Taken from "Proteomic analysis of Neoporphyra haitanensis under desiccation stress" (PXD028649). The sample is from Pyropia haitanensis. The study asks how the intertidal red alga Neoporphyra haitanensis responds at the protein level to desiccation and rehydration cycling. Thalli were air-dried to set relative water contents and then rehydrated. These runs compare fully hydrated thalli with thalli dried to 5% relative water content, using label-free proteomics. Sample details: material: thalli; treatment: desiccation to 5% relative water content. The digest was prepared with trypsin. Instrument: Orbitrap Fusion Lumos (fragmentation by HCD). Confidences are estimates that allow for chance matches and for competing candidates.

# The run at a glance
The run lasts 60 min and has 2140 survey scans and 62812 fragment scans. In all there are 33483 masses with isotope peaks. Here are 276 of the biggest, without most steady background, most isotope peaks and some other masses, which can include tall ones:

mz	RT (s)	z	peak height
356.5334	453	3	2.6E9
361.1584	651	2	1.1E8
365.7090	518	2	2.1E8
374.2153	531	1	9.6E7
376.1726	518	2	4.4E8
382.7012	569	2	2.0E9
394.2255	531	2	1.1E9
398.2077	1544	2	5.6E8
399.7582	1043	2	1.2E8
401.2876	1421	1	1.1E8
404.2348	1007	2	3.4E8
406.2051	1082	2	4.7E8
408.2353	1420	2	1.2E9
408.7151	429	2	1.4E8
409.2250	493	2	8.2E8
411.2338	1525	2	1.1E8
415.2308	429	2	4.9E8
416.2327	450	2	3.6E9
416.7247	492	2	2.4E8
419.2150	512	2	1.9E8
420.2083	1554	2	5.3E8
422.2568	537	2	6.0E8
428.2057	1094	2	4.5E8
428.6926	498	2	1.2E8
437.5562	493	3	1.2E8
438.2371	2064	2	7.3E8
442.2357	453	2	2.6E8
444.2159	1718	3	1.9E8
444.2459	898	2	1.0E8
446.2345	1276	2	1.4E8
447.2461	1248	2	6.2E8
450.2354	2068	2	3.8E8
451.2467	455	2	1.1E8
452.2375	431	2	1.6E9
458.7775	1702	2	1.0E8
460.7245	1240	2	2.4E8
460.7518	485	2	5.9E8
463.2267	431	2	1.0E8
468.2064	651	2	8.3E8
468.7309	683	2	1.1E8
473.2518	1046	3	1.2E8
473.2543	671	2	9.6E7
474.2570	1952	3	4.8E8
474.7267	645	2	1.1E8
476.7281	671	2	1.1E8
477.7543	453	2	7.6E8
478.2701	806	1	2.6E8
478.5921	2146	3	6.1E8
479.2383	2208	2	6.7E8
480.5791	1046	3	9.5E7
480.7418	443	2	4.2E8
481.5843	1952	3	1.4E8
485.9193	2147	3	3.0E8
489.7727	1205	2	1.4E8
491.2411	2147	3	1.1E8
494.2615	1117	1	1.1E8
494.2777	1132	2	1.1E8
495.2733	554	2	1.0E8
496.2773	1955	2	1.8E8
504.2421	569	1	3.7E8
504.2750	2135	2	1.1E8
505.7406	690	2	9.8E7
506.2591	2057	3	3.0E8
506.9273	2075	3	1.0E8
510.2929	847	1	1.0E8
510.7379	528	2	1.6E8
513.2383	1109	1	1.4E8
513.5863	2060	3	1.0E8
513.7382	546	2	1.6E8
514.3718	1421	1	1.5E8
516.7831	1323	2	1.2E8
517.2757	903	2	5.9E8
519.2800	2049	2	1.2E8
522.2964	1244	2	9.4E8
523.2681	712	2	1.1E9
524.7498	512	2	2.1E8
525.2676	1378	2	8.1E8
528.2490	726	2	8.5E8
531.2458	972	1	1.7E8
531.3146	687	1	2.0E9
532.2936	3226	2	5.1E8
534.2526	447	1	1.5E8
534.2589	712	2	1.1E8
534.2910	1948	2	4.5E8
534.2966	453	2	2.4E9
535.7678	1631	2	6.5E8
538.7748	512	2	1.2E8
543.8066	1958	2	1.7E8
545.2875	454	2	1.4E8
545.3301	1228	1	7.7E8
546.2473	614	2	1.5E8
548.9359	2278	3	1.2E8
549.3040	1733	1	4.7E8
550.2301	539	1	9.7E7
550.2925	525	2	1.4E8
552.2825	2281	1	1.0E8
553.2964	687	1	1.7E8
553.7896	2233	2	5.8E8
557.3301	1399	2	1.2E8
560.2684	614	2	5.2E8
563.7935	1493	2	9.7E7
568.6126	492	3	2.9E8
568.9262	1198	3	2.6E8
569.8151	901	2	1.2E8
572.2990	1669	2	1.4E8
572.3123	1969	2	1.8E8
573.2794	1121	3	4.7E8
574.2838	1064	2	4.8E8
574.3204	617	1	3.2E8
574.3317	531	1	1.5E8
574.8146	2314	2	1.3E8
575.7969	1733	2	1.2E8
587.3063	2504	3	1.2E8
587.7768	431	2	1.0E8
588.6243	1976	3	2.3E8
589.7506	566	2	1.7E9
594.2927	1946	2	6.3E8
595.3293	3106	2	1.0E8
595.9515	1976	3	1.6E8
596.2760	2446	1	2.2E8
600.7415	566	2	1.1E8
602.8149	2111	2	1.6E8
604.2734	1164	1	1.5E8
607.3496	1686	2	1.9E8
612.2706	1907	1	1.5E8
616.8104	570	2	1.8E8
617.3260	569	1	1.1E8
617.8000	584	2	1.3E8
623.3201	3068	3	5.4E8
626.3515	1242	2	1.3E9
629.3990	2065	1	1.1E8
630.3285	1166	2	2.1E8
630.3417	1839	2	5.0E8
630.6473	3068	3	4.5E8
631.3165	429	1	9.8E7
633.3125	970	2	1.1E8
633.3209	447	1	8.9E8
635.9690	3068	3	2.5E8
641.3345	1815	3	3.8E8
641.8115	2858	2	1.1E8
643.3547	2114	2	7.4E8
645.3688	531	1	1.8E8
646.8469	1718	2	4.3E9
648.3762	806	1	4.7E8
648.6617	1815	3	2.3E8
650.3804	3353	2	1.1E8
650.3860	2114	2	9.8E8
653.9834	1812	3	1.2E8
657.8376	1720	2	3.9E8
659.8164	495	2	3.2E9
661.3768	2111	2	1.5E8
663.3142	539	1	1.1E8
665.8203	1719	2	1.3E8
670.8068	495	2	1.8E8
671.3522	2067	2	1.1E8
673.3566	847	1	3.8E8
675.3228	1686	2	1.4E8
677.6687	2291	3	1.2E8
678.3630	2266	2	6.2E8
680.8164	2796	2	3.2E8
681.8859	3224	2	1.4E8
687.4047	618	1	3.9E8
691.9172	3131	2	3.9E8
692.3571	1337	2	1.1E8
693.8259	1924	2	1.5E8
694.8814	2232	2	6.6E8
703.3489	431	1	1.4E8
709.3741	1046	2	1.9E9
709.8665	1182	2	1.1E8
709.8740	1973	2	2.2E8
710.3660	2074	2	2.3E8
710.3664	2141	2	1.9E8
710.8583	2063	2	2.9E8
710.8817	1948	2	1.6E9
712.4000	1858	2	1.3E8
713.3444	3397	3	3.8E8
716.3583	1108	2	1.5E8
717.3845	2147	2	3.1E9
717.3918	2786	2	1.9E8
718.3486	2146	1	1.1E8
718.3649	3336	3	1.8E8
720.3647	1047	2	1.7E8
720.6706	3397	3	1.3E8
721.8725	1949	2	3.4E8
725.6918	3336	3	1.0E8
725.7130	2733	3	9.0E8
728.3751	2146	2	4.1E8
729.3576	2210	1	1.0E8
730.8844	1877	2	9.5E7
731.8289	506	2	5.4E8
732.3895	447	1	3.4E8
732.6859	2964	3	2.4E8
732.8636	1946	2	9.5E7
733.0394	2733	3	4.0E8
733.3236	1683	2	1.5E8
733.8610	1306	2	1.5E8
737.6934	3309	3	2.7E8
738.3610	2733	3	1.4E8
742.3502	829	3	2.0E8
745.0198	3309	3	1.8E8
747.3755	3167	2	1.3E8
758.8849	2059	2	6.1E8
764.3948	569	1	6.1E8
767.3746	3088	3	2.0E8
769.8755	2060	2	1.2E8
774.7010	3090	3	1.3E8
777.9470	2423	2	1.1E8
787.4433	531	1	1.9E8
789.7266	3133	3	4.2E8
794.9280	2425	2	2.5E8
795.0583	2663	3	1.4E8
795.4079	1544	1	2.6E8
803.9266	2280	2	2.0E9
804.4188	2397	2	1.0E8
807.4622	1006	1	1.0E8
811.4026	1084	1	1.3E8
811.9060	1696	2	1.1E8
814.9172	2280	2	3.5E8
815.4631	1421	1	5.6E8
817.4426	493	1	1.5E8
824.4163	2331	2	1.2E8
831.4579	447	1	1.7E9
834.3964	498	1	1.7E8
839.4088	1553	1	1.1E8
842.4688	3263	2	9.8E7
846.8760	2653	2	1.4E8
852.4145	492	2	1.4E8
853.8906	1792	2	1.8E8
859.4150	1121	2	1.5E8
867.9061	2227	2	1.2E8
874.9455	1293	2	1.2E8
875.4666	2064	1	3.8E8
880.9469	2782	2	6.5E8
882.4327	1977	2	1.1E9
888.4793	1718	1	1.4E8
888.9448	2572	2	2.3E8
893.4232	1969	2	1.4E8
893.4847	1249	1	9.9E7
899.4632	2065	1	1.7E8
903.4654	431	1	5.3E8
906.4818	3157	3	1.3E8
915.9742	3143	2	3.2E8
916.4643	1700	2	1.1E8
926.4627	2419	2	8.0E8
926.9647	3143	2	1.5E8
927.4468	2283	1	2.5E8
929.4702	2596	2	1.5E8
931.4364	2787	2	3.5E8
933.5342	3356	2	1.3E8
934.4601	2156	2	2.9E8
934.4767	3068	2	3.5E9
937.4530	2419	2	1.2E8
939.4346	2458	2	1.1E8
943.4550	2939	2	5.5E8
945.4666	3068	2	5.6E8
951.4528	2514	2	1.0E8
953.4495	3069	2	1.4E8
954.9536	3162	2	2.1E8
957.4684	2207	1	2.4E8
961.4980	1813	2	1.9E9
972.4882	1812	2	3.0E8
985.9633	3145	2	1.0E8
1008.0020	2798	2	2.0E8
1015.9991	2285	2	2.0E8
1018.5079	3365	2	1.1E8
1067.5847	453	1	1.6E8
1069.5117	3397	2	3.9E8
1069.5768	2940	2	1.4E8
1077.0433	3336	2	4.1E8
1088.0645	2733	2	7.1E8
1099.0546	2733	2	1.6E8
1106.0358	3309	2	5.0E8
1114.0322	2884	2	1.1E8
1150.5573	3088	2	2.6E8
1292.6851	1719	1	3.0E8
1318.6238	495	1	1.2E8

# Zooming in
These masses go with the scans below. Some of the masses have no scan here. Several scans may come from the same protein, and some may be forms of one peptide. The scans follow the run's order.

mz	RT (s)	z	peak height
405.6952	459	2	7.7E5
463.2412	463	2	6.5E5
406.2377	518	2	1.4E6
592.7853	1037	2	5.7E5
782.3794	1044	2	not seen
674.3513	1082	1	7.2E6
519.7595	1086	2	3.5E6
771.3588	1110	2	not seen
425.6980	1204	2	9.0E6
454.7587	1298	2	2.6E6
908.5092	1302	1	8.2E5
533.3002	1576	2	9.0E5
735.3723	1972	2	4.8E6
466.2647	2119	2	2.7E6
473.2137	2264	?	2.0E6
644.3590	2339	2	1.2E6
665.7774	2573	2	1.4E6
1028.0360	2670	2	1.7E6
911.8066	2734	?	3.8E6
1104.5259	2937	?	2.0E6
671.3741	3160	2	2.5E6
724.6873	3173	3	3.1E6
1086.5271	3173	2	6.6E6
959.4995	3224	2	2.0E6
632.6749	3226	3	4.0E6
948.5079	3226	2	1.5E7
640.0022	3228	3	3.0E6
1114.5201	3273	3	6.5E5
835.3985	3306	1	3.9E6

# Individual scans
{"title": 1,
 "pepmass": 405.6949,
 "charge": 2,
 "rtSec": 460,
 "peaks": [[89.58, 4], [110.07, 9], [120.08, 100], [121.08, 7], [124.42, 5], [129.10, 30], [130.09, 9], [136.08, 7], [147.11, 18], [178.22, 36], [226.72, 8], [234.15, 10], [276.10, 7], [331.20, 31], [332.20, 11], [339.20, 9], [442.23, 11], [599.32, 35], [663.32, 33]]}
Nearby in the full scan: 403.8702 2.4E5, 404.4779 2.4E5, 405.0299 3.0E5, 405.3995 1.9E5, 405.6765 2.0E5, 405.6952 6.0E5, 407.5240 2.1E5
Fragment assignments:
120.08: F immonium
129.10: y1-H2O
130.09: y1-NH3
147.11: y1
234.15: y2
331.20: y3
442.23: y4-NH3
599.32: y6-CH4SO
663.32: y6
Best match: FGM(+15.99)QPSK - 0.99

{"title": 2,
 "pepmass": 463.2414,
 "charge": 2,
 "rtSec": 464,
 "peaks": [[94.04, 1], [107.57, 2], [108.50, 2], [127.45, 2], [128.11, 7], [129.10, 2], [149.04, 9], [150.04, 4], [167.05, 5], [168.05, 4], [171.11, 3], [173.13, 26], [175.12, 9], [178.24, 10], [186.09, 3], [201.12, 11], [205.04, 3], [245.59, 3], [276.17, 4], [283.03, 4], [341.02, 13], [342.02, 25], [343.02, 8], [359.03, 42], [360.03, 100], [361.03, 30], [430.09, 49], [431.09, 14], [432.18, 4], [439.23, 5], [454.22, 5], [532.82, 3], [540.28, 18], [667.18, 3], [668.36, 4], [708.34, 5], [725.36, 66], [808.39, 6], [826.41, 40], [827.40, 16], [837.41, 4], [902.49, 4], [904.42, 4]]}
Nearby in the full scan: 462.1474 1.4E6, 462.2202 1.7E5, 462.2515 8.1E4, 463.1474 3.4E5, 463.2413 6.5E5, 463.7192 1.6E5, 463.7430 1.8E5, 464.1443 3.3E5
Fragment assignments:
173.13: a2
175.12: y1
201.12: b2
276.17: y2
439.23: y3
540.28: y4
708.34: y6-NH3
725.36: y6
808.39: y7-H2O
826.41: y7
Best match: VTGQTYTR - 0.99

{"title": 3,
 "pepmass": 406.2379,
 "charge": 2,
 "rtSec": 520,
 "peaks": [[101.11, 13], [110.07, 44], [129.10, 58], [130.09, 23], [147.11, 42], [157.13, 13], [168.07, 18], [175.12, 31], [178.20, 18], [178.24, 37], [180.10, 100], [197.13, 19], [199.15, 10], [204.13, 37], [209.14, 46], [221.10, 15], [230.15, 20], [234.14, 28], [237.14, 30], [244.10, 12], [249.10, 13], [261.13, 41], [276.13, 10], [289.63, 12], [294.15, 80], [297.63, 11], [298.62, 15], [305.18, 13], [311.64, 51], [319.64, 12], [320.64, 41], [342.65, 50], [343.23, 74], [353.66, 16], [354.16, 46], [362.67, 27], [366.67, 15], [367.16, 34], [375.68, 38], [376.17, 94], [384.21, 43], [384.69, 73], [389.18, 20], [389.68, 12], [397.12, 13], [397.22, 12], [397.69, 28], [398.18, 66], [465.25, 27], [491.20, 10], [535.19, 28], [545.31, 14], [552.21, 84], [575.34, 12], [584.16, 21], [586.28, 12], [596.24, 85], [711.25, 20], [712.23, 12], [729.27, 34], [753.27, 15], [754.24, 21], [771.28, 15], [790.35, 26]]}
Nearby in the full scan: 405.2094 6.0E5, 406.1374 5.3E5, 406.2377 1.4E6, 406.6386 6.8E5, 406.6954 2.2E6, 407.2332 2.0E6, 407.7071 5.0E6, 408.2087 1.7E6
Fragment assignments:
101.11: K immonium
110.07: H immonium
129.10: y1-H2O
130.09: y1-NH3
147.11: y1
209.14: a2
234.14: y2
237.14: b2
465.25: b4
575.34: y5
Best match: HVVELSK - 0.35

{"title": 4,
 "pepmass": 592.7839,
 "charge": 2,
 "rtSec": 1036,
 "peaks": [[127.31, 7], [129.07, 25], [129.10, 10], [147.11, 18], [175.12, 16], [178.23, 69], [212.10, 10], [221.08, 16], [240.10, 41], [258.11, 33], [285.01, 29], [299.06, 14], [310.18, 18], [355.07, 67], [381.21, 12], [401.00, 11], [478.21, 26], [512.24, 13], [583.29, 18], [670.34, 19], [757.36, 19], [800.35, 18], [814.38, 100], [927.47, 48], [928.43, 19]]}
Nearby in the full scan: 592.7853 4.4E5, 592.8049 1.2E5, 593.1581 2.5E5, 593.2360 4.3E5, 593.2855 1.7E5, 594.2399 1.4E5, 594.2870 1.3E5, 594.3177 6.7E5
Fragment assignments:
129.10: y1-H2O
147.11: y1
240.10: b2-H2O
258.11: b2
310.18: y2
381.21: y3
583.29: y5
757.36: y7
814.38: y8
927.47: y9
Best match: EQIGSSAMAYK - 0.99

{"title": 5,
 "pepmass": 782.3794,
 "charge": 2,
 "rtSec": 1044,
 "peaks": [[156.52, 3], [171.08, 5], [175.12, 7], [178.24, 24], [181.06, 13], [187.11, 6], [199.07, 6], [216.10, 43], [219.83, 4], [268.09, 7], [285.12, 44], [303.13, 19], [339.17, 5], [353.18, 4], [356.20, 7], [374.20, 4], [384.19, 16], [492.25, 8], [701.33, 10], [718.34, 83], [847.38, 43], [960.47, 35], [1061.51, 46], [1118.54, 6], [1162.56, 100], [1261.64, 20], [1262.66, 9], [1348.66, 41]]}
Fragment assignments:
175.12: y1
187.11: internal SV
199.07: b2-NH3
216.10: b2
285.12: b3-H2O
303.13: b3
384.19: b4-H2O
492.25: y4
718.34: y6
847.38: y7
960.47: y8
1061.51: y9
1162.56: y10
1261.64: y11
1348.66: y12
Best match: SQSVTTLEPESTER - 0.99

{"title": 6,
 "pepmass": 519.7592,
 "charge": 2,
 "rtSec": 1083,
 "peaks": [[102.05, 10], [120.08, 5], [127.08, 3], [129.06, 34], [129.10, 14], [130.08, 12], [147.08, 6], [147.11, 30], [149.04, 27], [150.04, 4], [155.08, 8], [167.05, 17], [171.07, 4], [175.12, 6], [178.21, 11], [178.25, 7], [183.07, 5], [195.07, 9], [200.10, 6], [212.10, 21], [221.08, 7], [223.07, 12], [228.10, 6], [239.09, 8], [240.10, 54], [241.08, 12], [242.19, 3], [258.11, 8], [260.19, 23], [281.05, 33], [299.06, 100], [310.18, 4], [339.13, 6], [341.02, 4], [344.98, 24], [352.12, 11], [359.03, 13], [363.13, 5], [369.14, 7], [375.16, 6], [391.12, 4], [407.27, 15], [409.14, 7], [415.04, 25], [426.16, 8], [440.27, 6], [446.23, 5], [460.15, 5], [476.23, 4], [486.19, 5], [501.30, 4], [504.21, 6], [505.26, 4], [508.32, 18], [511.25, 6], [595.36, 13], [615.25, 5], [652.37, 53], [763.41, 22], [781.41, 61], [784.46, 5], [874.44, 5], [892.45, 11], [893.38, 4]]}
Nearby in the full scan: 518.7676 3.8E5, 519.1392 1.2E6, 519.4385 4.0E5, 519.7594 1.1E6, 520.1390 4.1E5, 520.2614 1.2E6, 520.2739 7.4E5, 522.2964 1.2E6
Fragment assignments:
102.05: a1
120.08: F immonium
130.08: y1-NH3
147.11: y1
240.10: b2-H2O
241.08: b2-NH3
242.19: y2-H2O
258.11: b2
260.19: y2
369.14: b3-H2O
407.27: y3
426.16: b4-H2O
446.23: y8-H2O^2
508.32: y4
511.25: precursor-NH3^2
595.36: y5
652.37: y6
763.41: y7-H2O
781.41: y7
892.45: y8-NH3
Best match: EQEGSTFLK - 0.99

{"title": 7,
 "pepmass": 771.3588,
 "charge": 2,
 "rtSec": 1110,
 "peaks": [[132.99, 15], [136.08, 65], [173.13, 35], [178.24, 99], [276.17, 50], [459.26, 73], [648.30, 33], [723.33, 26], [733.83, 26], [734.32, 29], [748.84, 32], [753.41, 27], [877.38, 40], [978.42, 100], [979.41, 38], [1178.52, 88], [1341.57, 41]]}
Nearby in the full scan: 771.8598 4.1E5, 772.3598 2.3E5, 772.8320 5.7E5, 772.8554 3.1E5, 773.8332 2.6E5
Fragment assignments:
136.08: Y immonium
173.13: a2
276.17: y2
648.30: y5
877.38: y7
978.42: y8
1178.52: y10
1341.57: y11
Best match: VTYSLTNDQEDTR - 0.99

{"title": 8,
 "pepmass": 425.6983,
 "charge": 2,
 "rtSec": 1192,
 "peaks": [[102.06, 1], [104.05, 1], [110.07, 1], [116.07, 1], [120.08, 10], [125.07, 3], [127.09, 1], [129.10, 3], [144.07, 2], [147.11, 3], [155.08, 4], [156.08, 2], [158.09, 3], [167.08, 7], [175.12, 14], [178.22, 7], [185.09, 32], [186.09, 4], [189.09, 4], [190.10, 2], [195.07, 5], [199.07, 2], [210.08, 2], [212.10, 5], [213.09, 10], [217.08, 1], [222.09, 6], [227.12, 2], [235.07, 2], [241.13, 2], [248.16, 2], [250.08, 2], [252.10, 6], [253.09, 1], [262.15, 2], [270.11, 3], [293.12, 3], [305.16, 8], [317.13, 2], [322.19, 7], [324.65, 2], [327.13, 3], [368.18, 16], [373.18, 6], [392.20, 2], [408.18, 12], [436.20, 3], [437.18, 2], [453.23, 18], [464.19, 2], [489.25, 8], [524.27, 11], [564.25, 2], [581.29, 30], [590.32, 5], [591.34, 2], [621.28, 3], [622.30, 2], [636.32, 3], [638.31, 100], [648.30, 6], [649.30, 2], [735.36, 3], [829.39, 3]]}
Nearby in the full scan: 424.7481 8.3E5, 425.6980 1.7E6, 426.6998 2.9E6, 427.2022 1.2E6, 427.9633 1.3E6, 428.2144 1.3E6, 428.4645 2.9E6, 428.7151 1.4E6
Fragment assignments:
104.05: M immonium
120.08: F immonium
127.09: internal PG-CO
155.08: internal PG
158.09: y1-NH3
175.12: y1
185.09: a2
195.07: b2-H2O
212.10: internal PGG
213.09: b2
252.10: b3-H2O
270.11: b3
305.16: y2-NH3
322.19: y2
327.13: b4
368.18: y7^2
436.20: y3-NH3
453.23: y3
524.27: y4
581.29: y5
621.28: y6-NH3
638.31: y6
735.36: y7
Best match: DPGGAMFR - 0.99

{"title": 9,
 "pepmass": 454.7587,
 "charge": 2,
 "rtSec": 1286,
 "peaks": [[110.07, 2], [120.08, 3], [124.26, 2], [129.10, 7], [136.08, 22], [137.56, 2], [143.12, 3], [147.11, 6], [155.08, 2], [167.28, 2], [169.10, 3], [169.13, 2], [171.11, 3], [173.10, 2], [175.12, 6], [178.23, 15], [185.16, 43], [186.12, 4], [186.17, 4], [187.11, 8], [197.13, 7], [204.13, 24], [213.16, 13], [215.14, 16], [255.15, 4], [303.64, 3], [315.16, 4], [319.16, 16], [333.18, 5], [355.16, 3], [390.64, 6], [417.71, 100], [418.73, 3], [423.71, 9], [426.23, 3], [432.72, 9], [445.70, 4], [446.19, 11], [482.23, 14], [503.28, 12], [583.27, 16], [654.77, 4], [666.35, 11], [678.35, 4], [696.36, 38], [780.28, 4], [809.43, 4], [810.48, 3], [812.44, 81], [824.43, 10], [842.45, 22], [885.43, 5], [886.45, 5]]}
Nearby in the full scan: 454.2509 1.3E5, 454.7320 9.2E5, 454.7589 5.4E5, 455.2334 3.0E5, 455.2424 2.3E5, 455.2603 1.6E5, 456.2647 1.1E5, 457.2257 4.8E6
Fragment assignments:
129.10: y1-H2O
136.08: Y immonium
147.11: y1
185.16: a2
186.12: y2-H2O
187.11: y2-NH3
204.13: y2
213.16: b2
319.16: y3
482.23: y4
583.27: y5
678.35: y6-H2O
696.36: y6
809.43: y7
Best match: VILTYDGK - 0.99

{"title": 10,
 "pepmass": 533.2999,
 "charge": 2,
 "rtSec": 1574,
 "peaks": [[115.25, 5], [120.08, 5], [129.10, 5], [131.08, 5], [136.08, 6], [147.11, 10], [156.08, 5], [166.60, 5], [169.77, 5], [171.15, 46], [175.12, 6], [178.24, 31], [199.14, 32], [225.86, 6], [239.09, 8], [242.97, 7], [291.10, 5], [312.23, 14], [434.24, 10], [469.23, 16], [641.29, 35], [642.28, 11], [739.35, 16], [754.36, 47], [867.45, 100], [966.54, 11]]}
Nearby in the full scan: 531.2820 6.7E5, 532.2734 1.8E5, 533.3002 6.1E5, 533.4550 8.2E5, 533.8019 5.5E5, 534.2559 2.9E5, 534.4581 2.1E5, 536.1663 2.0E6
Fragment assignments:
129.10: y1-H2O
147.11: y1
171.15: a2
199.14: b2
312.23: b3
434.24: y9^2
641.29: y7
754.36: y8
867.45: y9
Best match: VVLIGDSGVGK, carrying a sodium ion in place of a proton (+21.982 Da) at an undetermined site - 0.90

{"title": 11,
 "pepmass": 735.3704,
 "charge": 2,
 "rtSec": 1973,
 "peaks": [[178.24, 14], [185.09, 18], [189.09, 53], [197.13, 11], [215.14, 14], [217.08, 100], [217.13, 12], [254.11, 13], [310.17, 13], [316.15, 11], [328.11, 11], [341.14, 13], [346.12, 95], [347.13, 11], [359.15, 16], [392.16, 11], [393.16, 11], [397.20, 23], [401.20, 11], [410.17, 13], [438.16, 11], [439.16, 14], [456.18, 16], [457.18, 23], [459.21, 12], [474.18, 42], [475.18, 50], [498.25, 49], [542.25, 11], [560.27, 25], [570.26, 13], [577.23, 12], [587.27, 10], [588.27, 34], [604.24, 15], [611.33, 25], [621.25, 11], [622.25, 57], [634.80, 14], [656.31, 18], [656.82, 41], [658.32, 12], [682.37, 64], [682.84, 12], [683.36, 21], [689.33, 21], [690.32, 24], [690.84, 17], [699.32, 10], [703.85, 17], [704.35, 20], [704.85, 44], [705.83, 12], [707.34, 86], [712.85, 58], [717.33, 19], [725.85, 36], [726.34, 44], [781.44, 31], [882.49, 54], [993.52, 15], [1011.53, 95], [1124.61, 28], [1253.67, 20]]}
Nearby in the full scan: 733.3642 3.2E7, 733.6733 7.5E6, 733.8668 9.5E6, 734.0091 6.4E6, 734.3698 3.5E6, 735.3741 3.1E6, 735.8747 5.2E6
Fragment assignments: -
Best match: not identified

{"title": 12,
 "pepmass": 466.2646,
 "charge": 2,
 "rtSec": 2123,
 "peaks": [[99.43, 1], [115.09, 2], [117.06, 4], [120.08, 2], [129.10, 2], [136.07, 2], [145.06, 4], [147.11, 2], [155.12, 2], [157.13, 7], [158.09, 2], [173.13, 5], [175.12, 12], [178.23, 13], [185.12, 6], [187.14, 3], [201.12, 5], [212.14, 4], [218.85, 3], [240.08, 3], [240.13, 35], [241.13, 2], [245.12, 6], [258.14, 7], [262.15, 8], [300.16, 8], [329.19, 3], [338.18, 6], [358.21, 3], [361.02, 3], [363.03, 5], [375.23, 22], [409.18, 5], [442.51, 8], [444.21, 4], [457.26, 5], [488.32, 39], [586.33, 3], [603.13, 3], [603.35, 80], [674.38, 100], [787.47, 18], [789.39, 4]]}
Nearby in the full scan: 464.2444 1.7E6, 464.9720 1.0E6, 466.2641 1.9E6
Fragment assignments: -
Best match: unknown

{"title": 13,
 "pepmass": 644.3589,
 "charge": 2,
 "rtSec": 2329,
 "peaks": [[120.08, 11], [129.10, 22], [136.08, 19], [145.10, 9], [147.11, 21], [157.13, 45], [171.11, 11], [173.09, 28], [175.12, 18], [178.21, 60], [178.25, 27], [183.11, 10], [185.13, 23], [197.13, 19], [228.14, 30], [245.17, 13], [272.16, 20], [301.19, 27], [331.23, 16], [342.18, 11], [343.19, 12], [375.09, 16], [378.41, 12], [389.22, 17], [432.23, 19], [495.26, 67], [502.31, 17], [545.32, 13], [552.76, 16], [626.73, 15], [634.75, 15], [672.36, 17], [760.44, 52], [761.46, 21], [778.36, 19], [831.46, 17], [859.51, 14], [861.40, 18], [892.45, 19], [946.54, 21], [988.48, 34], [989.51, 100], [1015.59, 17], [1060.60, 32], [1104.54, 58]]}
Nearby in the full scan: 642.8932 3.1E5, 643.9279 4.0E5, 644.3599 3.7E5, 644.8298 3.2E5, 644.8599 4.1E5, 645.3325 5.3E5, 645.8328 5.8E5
Fragment assignments:
129.10: y1-H2O
147.11: y1
228.14: b2
331.23: y3
342.18: b3
760.44: y7
859.51: y8
946.54: y9
1060.60: y10
Best match: INNSVMQAVLAK - 0.99

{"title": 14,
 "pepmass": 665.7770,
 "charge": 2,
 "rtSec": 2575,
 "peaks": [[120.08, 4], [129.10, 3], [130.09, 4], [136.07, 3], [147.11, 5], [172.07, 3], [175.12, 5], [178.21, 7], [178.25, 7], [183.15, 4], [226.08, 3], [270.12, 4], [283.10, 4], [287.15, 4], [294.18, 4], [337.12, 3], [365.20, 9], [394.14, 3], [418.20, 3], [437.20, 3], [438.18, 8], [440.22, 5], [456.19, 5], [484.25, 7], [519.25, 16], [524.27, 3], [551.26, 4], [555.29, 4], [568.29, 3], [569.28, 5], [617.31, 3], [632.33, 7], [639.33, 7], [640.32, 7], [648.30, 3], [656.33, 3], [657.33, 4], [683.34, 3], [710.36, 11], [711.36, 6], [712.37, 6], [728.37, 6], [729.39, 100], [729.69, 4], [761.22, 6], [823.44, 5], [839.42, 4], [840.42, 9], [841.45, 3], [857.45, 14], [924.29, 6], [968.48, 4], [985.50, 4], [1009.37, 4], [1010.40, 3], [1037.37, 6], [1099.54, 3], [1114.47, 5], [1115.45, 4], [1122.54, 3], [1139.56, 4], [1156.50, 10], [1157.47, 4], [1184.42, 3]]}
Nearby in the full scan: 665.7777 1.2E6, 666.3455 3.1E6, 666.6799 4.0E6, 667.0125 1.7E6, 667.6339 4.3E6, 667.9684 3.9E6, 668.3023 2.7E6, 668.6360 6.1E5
Fragment assignments:
120.08: F immonium
129.10: y1-H2O
130.09: y1-NH3
136.07: Y immonium
147.11: y1
294.18: y2
761.22: b6
924.29: b7
1009.37: a8
1037.37: b8
1114.47: y8
1184.42: b9
Best match: TDDEYDYLFK plus a sodium ion in place of a proton (+21.982 Da), site not determined - 0.40

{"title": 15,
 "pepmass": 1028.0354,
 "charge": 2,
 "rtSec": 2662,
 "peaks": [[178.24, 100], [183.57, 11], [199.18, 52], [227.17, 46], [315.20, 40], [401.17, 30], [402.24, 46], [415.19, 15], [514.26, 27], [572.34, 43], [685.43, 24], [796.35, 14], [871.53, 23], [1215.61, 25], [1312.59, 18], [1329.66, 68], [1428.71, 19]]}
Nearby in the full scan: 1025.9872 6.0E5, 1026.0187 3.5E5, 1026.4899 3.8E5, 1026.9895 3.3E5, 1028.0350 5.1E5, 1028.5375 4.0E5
Fragment assignments:
199.18: a2
227.17: b2
315.20: y3
401.17: internal VDDA
402.24: y4
572.34: y6
685.43: y7
871.53: y9
1215.61: y12
1329.66: y13
1428.71: y14
Best match: LIVDDAVNDDNSVIGLSPAK - 0.90

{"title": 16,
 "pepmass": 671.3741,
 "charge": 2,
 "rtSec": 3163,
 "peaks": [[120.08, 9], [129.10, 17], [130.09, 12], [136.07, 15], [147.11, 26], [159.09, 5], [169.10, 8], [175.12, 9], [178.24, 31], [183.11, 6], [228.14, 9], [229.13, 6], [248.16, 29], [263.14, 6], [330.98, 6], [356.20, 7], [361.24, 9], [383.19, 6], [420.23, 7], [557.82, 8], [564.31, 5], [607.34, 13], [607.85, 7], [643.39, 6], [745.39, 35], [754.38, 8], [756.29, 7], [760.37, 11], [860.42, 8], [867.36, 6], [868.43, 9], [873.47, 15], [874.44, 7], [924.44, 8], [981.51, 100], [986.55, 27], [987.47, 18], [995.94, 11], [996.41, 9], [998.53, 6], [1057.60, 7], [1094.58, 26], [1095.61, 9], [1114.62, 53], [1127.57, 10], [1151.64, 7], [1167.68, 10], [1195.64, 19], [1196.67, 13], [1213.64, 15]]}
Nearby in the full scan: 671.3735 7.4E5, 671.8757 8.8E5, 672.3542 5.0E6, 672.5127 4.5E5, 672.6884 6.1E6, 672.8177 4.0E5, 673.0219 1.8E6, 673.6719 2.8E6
Fragment assignments:
129.10: y1-H2O
130.09: y1-NH3
136.07: Y immonium
147.11: y1
228.14: b3
248.16: y2
263.14: internal VY
356.20: b5
361.24: y3
557.82: y10^2
607.34: y11^2
873.47: y7
981.51: b10
986.55: y8
1057.60: y9
1094.58: b11
1114.62: y10
1195.64: b12
1196.67: y11-NH3
Best match: GAVGALLVYDITK + a sodium ion in place of a proton (+21.982 Da) (site open) - 0.90

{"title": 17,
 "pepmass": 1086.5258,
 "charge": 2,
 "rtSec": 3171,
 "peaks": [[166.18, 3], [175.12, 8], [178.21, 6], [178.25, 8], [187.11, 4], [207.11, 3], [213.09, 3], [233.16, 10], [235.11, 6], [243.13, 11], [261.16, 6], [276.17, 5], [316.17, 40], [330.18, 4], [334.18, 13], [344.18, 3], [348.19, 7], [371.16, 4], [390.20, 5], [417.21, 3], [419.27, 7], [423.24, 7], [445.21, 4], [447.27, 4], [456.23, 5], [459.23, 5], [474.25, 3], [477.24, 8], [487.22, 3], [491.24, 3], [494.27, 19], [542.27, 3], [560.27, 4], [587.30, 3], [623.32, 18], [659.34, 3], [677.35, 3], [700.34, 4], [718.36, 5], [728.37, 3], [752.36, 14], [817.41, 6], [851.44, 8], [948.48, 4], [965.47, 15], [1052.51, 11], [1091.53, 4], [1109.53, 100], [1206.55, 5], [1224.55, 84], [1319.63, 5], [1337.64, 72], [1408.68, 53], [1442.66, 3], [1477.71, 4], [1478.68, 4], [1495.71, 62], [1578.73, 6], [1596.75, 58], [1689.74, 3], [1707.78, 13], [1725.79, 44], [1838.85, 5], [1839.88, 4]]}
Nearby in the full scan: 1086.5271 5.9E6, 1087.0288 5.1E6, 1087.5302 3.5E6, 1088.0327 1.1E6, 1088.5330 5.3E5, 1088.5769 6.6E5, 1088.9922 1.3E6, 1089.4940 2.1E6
Fragment assignments:
175.12: y1
187.11: b2
207.11: internal SF-CO
233.16: internal FI-CO
235.11: internal SF
243.13: internal IE
261.16: internal FI
276.17: y2
316.17: b3-H2O
330.18: internal SFI-H2O
334.18: b3
348.19: internal SFI
390.20: internal FIE
419.27: a4
423.24: y3
447.27: b4
477.24: internal SFIE
494.27: y4
623.32: y5
659.34: b6-H2O
677.35: b6
752.36: y6
817.41: b8-H2O
851.44: y7
965.47: y8
1052.51: y9
1091.53: y10-H2O
1109.53: y10
1206.55: y11-H2O
1224.55: y11
1319.63: y12-H2O
1337.64: y12
1408.68: y13
1477.71: y14-H2O
1478.68: y14-NH3
1495.71: y14
1578.73: y15-H2O
1596.75: y15
1707.78: y16-H2O
1725.79: y16
Best match: VSFIETSALDGSNVEEAFTR - 0.99

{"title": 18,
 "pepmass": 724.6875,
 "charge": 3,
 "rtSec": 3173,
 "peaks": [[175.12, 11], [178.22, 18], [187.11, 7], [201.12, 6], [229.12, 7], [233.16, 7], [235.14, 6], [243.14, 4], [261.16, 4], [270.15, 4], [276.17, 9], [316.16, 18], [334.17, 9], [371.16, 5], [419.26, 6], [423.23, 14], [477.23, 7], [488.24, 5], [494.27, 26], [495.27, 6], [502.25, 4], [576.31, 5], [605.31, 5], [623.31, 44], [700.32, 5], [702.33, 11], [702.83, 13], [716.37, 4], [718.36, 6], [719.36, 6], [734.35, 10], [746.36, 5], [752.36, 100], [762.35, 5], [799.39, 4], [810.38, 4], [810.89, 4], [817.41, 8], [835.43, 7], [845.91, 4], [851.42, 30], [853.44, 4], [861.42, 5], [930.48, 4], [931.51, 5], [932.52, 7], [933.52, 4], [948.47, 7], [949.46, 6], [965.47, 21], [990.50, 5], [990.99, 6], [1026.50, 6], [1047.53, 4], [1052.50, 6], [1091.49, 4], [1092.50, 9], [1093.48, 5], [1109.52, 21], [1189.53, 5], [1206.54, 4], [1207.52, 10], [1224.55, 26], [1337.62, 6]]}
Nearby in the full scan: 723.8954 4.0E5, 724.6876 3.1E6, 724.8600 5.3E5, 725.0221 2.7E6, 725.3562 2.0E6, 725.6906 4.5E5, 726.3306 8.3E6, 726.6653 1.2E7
The same neutral mass as scan 17, in a different charge state and at about the same time. Recurring here: that scan's y5, y6, y7, y8, y9, y10, y11 and y12.
Fragment assignments:
175.12: y1
187.11: b2
201.12: internal LD-CO
229.12: internal LD
233.16: internal FI-CO
261.16: internal FI
276.17: y2
316.16: b3-H2O
334.17: b3
423.23: y3
477.23: internal SFIE
494.27: y4
576.31: b5
605.31: y5-H2O
623.31: y5
734.35: y6-H2O
746.36: b7-H2O
752.36: y6
817.41: b8-H2O
835.43: b8
851.42: y7
930.48: b9-H2O
965.47: y8
1052.50: y9
1091.49: y10-H2O
1092.50: y10-NH3
1109.52: y10
1206.54: y11-H2O
1207.52: y11-NH3
1224.55: y11
1337.62: y12
Best match: VSFIETSALDGSNVEEAFTR - 0.99

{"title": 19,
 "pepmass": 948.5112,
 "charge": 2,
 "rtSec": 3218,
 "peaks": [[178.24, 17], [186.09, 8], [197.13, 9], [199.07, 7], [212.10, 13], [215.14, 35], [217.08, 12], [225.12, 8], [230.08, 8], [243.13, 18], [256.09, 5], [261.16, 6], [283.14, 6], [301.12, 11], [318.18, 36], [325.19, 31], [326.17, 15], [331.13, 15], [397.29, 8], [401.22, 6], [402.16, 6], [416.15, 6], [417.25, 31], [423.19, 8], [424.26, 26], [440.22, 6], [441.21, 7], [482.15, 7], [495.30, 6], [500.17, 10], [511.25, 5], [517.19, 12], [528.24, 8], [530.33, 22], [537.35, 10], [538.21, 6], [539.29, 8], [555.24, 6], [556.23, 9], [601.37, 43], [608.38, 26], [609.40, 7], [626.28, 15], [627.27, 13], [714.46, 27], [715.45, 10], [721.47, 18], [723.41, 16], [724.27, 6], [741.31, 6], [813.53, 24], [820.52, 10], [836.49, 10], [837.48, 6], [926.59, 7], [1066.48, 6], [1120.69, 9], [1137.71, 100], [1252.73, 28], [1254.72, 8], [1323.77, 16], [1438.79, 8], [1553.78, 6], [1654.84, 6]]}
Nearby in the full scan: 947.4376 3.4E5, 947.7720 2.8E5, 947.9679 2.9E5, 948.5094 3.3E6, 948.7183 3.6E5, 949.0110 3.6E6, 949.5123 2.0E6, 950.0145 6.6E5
Fragment assignments:
186.09: internal NA
199.07: internal TD-H2O
212.10: internal PN
215.14: a2
217.08: internal TD
225.12: b2-H2O
230.08: internal DN
243.13: b2
261.16: y2
301.12: internal DNA
318.18: y3
325.19: internal PNI
326.17: b3-H2O
331.13: internal TDN
416.15: internal DNAD
417.25: y4
424.26: internal PNIV
440.22: internal DPNI
441.21: b4-H2O
530.33: y5
555.24: b5-H2O
556.23: b5-NH3
601.37: y6
608.38: internal PNIVIA
626.28: b6-H2O
627.27: b6-NH3
714.46: y7
741.31: b7-H2O
813.53: y8
1066.48: b10-NH3
1120.69: y11-NH3
1137.71: y11
1252.73: y12
1323.77: y13
Best match: ELTDNADPNIVIALVGNK - 0.99

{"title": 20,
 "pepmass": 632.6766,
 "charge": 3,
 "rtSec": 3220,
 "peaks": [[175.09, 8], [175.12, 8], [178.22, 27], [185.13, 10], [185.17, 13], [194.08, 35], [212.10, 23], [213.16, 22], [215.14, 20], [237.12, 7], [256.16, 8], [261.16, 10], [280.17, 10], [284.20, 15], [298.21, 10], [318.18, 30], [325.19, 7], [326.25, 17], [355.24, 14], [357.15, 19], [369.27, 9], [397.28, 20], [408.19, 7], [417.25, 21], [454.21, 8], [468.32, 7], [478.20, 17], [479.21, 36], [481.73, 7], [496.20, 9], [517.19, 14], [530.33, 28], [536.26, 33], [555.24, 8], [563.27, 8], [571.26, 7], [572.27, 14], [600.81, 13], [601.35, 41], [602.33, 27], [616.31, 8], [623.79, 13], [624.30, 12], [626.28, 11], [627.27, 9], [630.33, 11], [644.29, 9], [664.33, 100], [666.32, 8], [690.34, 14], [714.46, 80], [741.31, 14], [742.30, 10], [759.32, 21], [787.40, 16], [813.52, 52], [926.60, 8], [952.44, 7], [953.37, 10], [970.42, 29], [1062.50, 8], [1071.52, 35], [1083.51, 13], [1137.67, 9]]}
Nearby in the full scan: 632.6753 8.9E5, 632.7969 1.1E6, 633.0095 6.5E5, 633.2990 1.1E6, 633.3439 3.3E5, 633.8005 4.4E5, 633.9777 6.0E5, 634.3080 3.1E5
The same neutral mass as scan 19, in a different charge state and at about the same time. The peaks in common include scan 19's y2, y3, y4, y5, y7 and y8.
Fragment assignments:
215.14: a2
261.16: y2
284.20: internal VIA
298.21: internal IAL
318.18: y3
325.19: internal PNI
326.25: internal IVI
397.28: internal IVIA
417.25: y4
530.33: y5
555.24: b5-H2O
626.28: b6-H2O
627.27: b6-NH3
644.29: b6
714.46: y7
741.31: b7-H2O
742.30: b7-NH3
759.32: b7
813.52: y8
926.60: y9
970.42: b9
1083.51: b10
Best match: ELTDNADPNIVIALVGNK - 0.99

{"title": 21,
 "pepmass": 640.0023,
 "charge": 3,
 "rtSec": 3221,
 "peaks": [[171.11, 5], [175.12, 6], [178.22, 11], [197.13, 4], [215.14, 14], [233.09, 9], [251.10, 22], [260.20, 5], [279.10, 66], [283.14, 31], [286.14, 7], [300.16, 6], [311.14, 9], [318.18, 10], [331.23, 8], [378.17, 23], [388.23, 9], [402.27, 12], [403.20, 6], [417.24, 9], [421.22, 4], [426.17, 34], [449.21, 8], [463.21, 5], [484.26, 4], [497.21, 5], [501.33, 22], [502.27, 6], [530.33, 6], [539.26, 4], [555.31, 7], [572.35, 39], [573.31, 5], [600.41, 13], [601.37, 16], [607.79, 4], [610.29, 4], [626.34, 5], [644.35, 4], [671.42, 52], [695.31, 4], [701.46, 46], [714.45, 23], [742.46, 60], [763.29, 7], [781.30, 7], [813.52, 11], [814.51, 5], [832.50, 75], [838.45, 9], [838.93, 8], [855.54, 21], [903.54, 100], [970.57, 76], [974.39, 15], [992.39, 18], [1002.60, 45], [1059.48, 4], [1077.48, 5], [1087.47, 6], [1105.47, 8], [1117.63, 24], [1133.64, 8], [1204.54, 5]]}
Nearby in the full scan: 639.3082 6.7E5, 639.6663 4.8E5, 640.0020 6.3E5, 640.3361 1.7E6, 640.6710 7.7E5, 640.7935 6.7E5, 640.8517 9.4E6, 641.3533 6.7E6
Fragment assignments:
215.14: a2
318.18: y3
417.24: y4
530.33: y5
601.37: y6
714.45: y7
763.29: b7-H2O
781.30: b7
813.52: y8
838.45: y16^2
974.39: b9-H2O
992.39: b9
1077.48: a10
1087.47: b10-H2O
1105.47: b10
1204.54: b11
Best match: ELTDNADPNIVIALVGNK with a sodium ion in place of a proton (+21.982 Da); the site is not settled - 0.40

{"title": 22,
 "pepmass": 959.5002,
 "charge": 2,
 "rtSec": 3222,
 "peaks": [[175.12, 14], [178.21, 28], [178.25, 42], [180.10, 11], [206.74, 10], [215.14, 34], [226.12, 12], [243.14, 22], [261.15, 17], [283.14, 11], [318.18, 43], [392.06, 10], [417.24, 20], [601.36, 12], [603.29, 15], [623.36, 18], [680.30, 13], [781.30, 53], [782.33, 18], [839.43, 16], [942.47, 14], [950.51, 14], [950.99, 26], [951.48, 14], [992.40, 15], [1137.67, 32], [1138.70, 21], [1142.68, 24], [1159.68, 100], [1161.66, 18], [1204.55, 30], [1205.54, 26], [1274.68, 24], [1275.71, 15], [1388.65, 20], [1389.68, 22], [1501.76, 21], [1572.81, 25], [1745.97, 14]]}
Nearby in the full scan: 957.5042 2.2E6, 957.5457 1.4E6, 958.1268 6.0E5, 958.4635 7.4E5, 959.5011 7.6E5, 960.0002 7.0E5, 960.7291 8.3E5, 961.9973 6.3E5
Relative to scan 20, the neutral mass is about 21.98 Da heavier. Recurring here: scan 20's y2, y3 and y4. Moved by the same mass: that scan's b7 to 781.30, b9 to 992.40.
Fragment assignments:
215.14: a2
243.14: b2
261.15: y2
318.18: y3
417.24: y4
601.36: y6
781.30: b7
950.51: precursor-H2O^2
950.99: precursor-NH3^2
992.40: b9
1204.55: b11
1388.65: b13
1501.76: b14
Best match: ELTDNADPNIVIALVGNK plus a sodium ion in place of a proton (+21.982 Da), site not determined - 0.90

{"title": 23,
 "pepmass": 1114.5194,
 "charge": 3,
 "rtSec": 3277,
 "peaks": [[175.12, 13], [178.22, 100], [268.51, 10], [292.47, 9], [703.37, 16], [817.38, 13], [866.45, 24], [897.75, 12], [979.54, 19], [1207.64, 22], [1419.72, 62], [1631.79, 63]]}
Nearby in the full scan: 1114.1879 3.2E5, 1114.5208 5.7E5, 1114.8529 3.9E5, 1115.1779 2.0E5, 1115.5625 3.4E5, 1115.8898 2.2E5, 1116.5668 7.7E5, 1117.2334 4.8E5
Fragment assignments:
175.12: y1
703.37: y6
866.45: y7
979.54: y8
1207.64: y10
1419.72: y12
1631.79: y14
Best match: SAEQTESDYSTSGPLGVPDPDDLLYNESVVR as its M+1 isotope - 0.60

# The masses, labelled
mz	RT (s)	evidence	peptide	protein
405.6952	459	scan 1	FGM(+15.99)QPSK	Uncharacterized protein (A0ACC3BWU2)
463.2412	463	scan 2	VTGQTYTR	Uncharacterized protein (A0ACC3BPY7)
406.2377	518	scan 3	HVVELSK (only a guess)	Uncharacterized protein (A0ACC3BNE2), if the peptide is right
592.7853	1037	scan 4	EQIGSSAMAYK	Uncharacterized protein (A0ACC3BPY7)
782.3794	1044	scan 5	SQSVTTLEPESTER	Uncharacterized protein (A0ACC3BNE2)
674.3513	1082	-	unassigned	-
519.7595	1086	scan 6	EQEGSTFLK	Uncharacterized protein (A0ACC3C914)
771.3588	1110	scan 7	VTYSLTNDQEDTR	Uncharacterized protein (A0ACC3CH98)
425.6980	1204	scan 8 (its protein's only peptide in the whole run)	DPGGAMFR	Uncharacterized protein (A0ACC3C4A1) (rests on one peptide)
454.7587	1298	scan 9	VILTYDGK	Uncharacterized protein (A0ACC3C914)
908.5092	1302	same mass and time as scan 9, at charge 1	VILTYDGK	Uncharacterized protein (A0ACC3C914)
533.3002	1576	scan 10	VVLIGDSGVGK + a sodium ion in place of a proton (+21.982 Da) (site open)	Uncharacterized protein (A0ACC3CFD5)
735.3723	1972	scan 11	unassigned	-
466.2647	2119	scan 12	unassigned	-
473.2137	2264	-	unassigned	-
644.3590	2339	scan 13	INNSVMQAVLAK	Uncharacterized protein (A0ACC3CK63)
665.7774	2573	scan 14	TDDEYDYLFK and a sodium ion in place of a proton (+21.982 Da), position not fixed by the fragments (only a guess)	Uncharacterized protein (A0ACC3CFD5), if the peptide is right
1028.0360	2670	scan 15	LIVDDAVNDDNSVIGLSPAK	Uncharacterized protein (A0ACC3BWU2)
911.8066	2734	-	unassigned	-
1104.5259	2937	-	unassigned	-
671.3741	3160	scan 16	GAVGALLVYDITK, carrying a sodium ion in place of a proton (+21.982 Da) at an undetermined site	Uncharacterized protein (A0ACC3CFD5)
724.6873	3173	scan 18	VSFIETSALDGSNVEEAFTR	Uncharacterized protein (A0ACC3CFD5)
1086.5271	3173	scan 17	VSFIETSALDGSNVEEAFTR	Uncharacterized protein (A0ACC3CFD5)
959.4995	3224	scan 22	ELTDNADPNIVIALVGNK and a sodium ion in place of a proton (+21.982 Da), position not fixed by the fragments	Uncharacterized protein (A0ACC3CFD5)
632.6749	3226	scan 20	ELTDNADPNIVIALVGNK	Uncharacterized protein (A0ACC3CFD5)
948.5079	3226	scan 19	ELTDNADPNIVIALVGNK	Uncharacterized protein (A0ACC3CFD5)
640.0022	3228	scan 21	ELTDNADPNIVIALVGNK plus a sodium ion in place of a proton (+21.982 Da), site not determined (only a guess)	Uncharacterized protein (A0ACC3CFD5), if the peptide is right
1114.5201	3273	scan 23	SAEQTESDYSTSGPLGVPDPDDLLYNESVVR as its M+1 isotope (uncertain)	Uncharacterized protein (A0ACC3C914), if the peptide is right
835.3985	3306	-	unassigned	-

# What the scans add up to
- Scans 1 and 15: 2 peptides of Uncharacterized protein (I4F81_004999, A0ACC3BWU2, Pyropia yezoensis). These scans cover residues 45-64 and 524-530 of its 849 residues.
- Scans 2 and 4: 2 peptides of Uncharacterized protein (I4F81_002621, A0ACC3BPY7, Pyropia yezoensis). These scans cover residues 308-315 and 355-365 of its 554 residues.
- Scans 6 and 9: 2 peptides of Uncharacterized protein (I4F81_009291, A0ACC3C914, Pyropia yezoensis). These scans cover residues 233-241 and 355-362 of its 675 residues. Scan 23 may belong here too.
- Scans 10, 16, 17, 18, 19, 20 and 22: 4 peptides of Uncharacterized protein (I4F81_011293, A0ACC3CFD5, Pyropia yezoensis). These scans cover residues 14-24, 83-95, 108-125 and 148-167 of its 215 residues. Scans 14 and 21 may belong here too.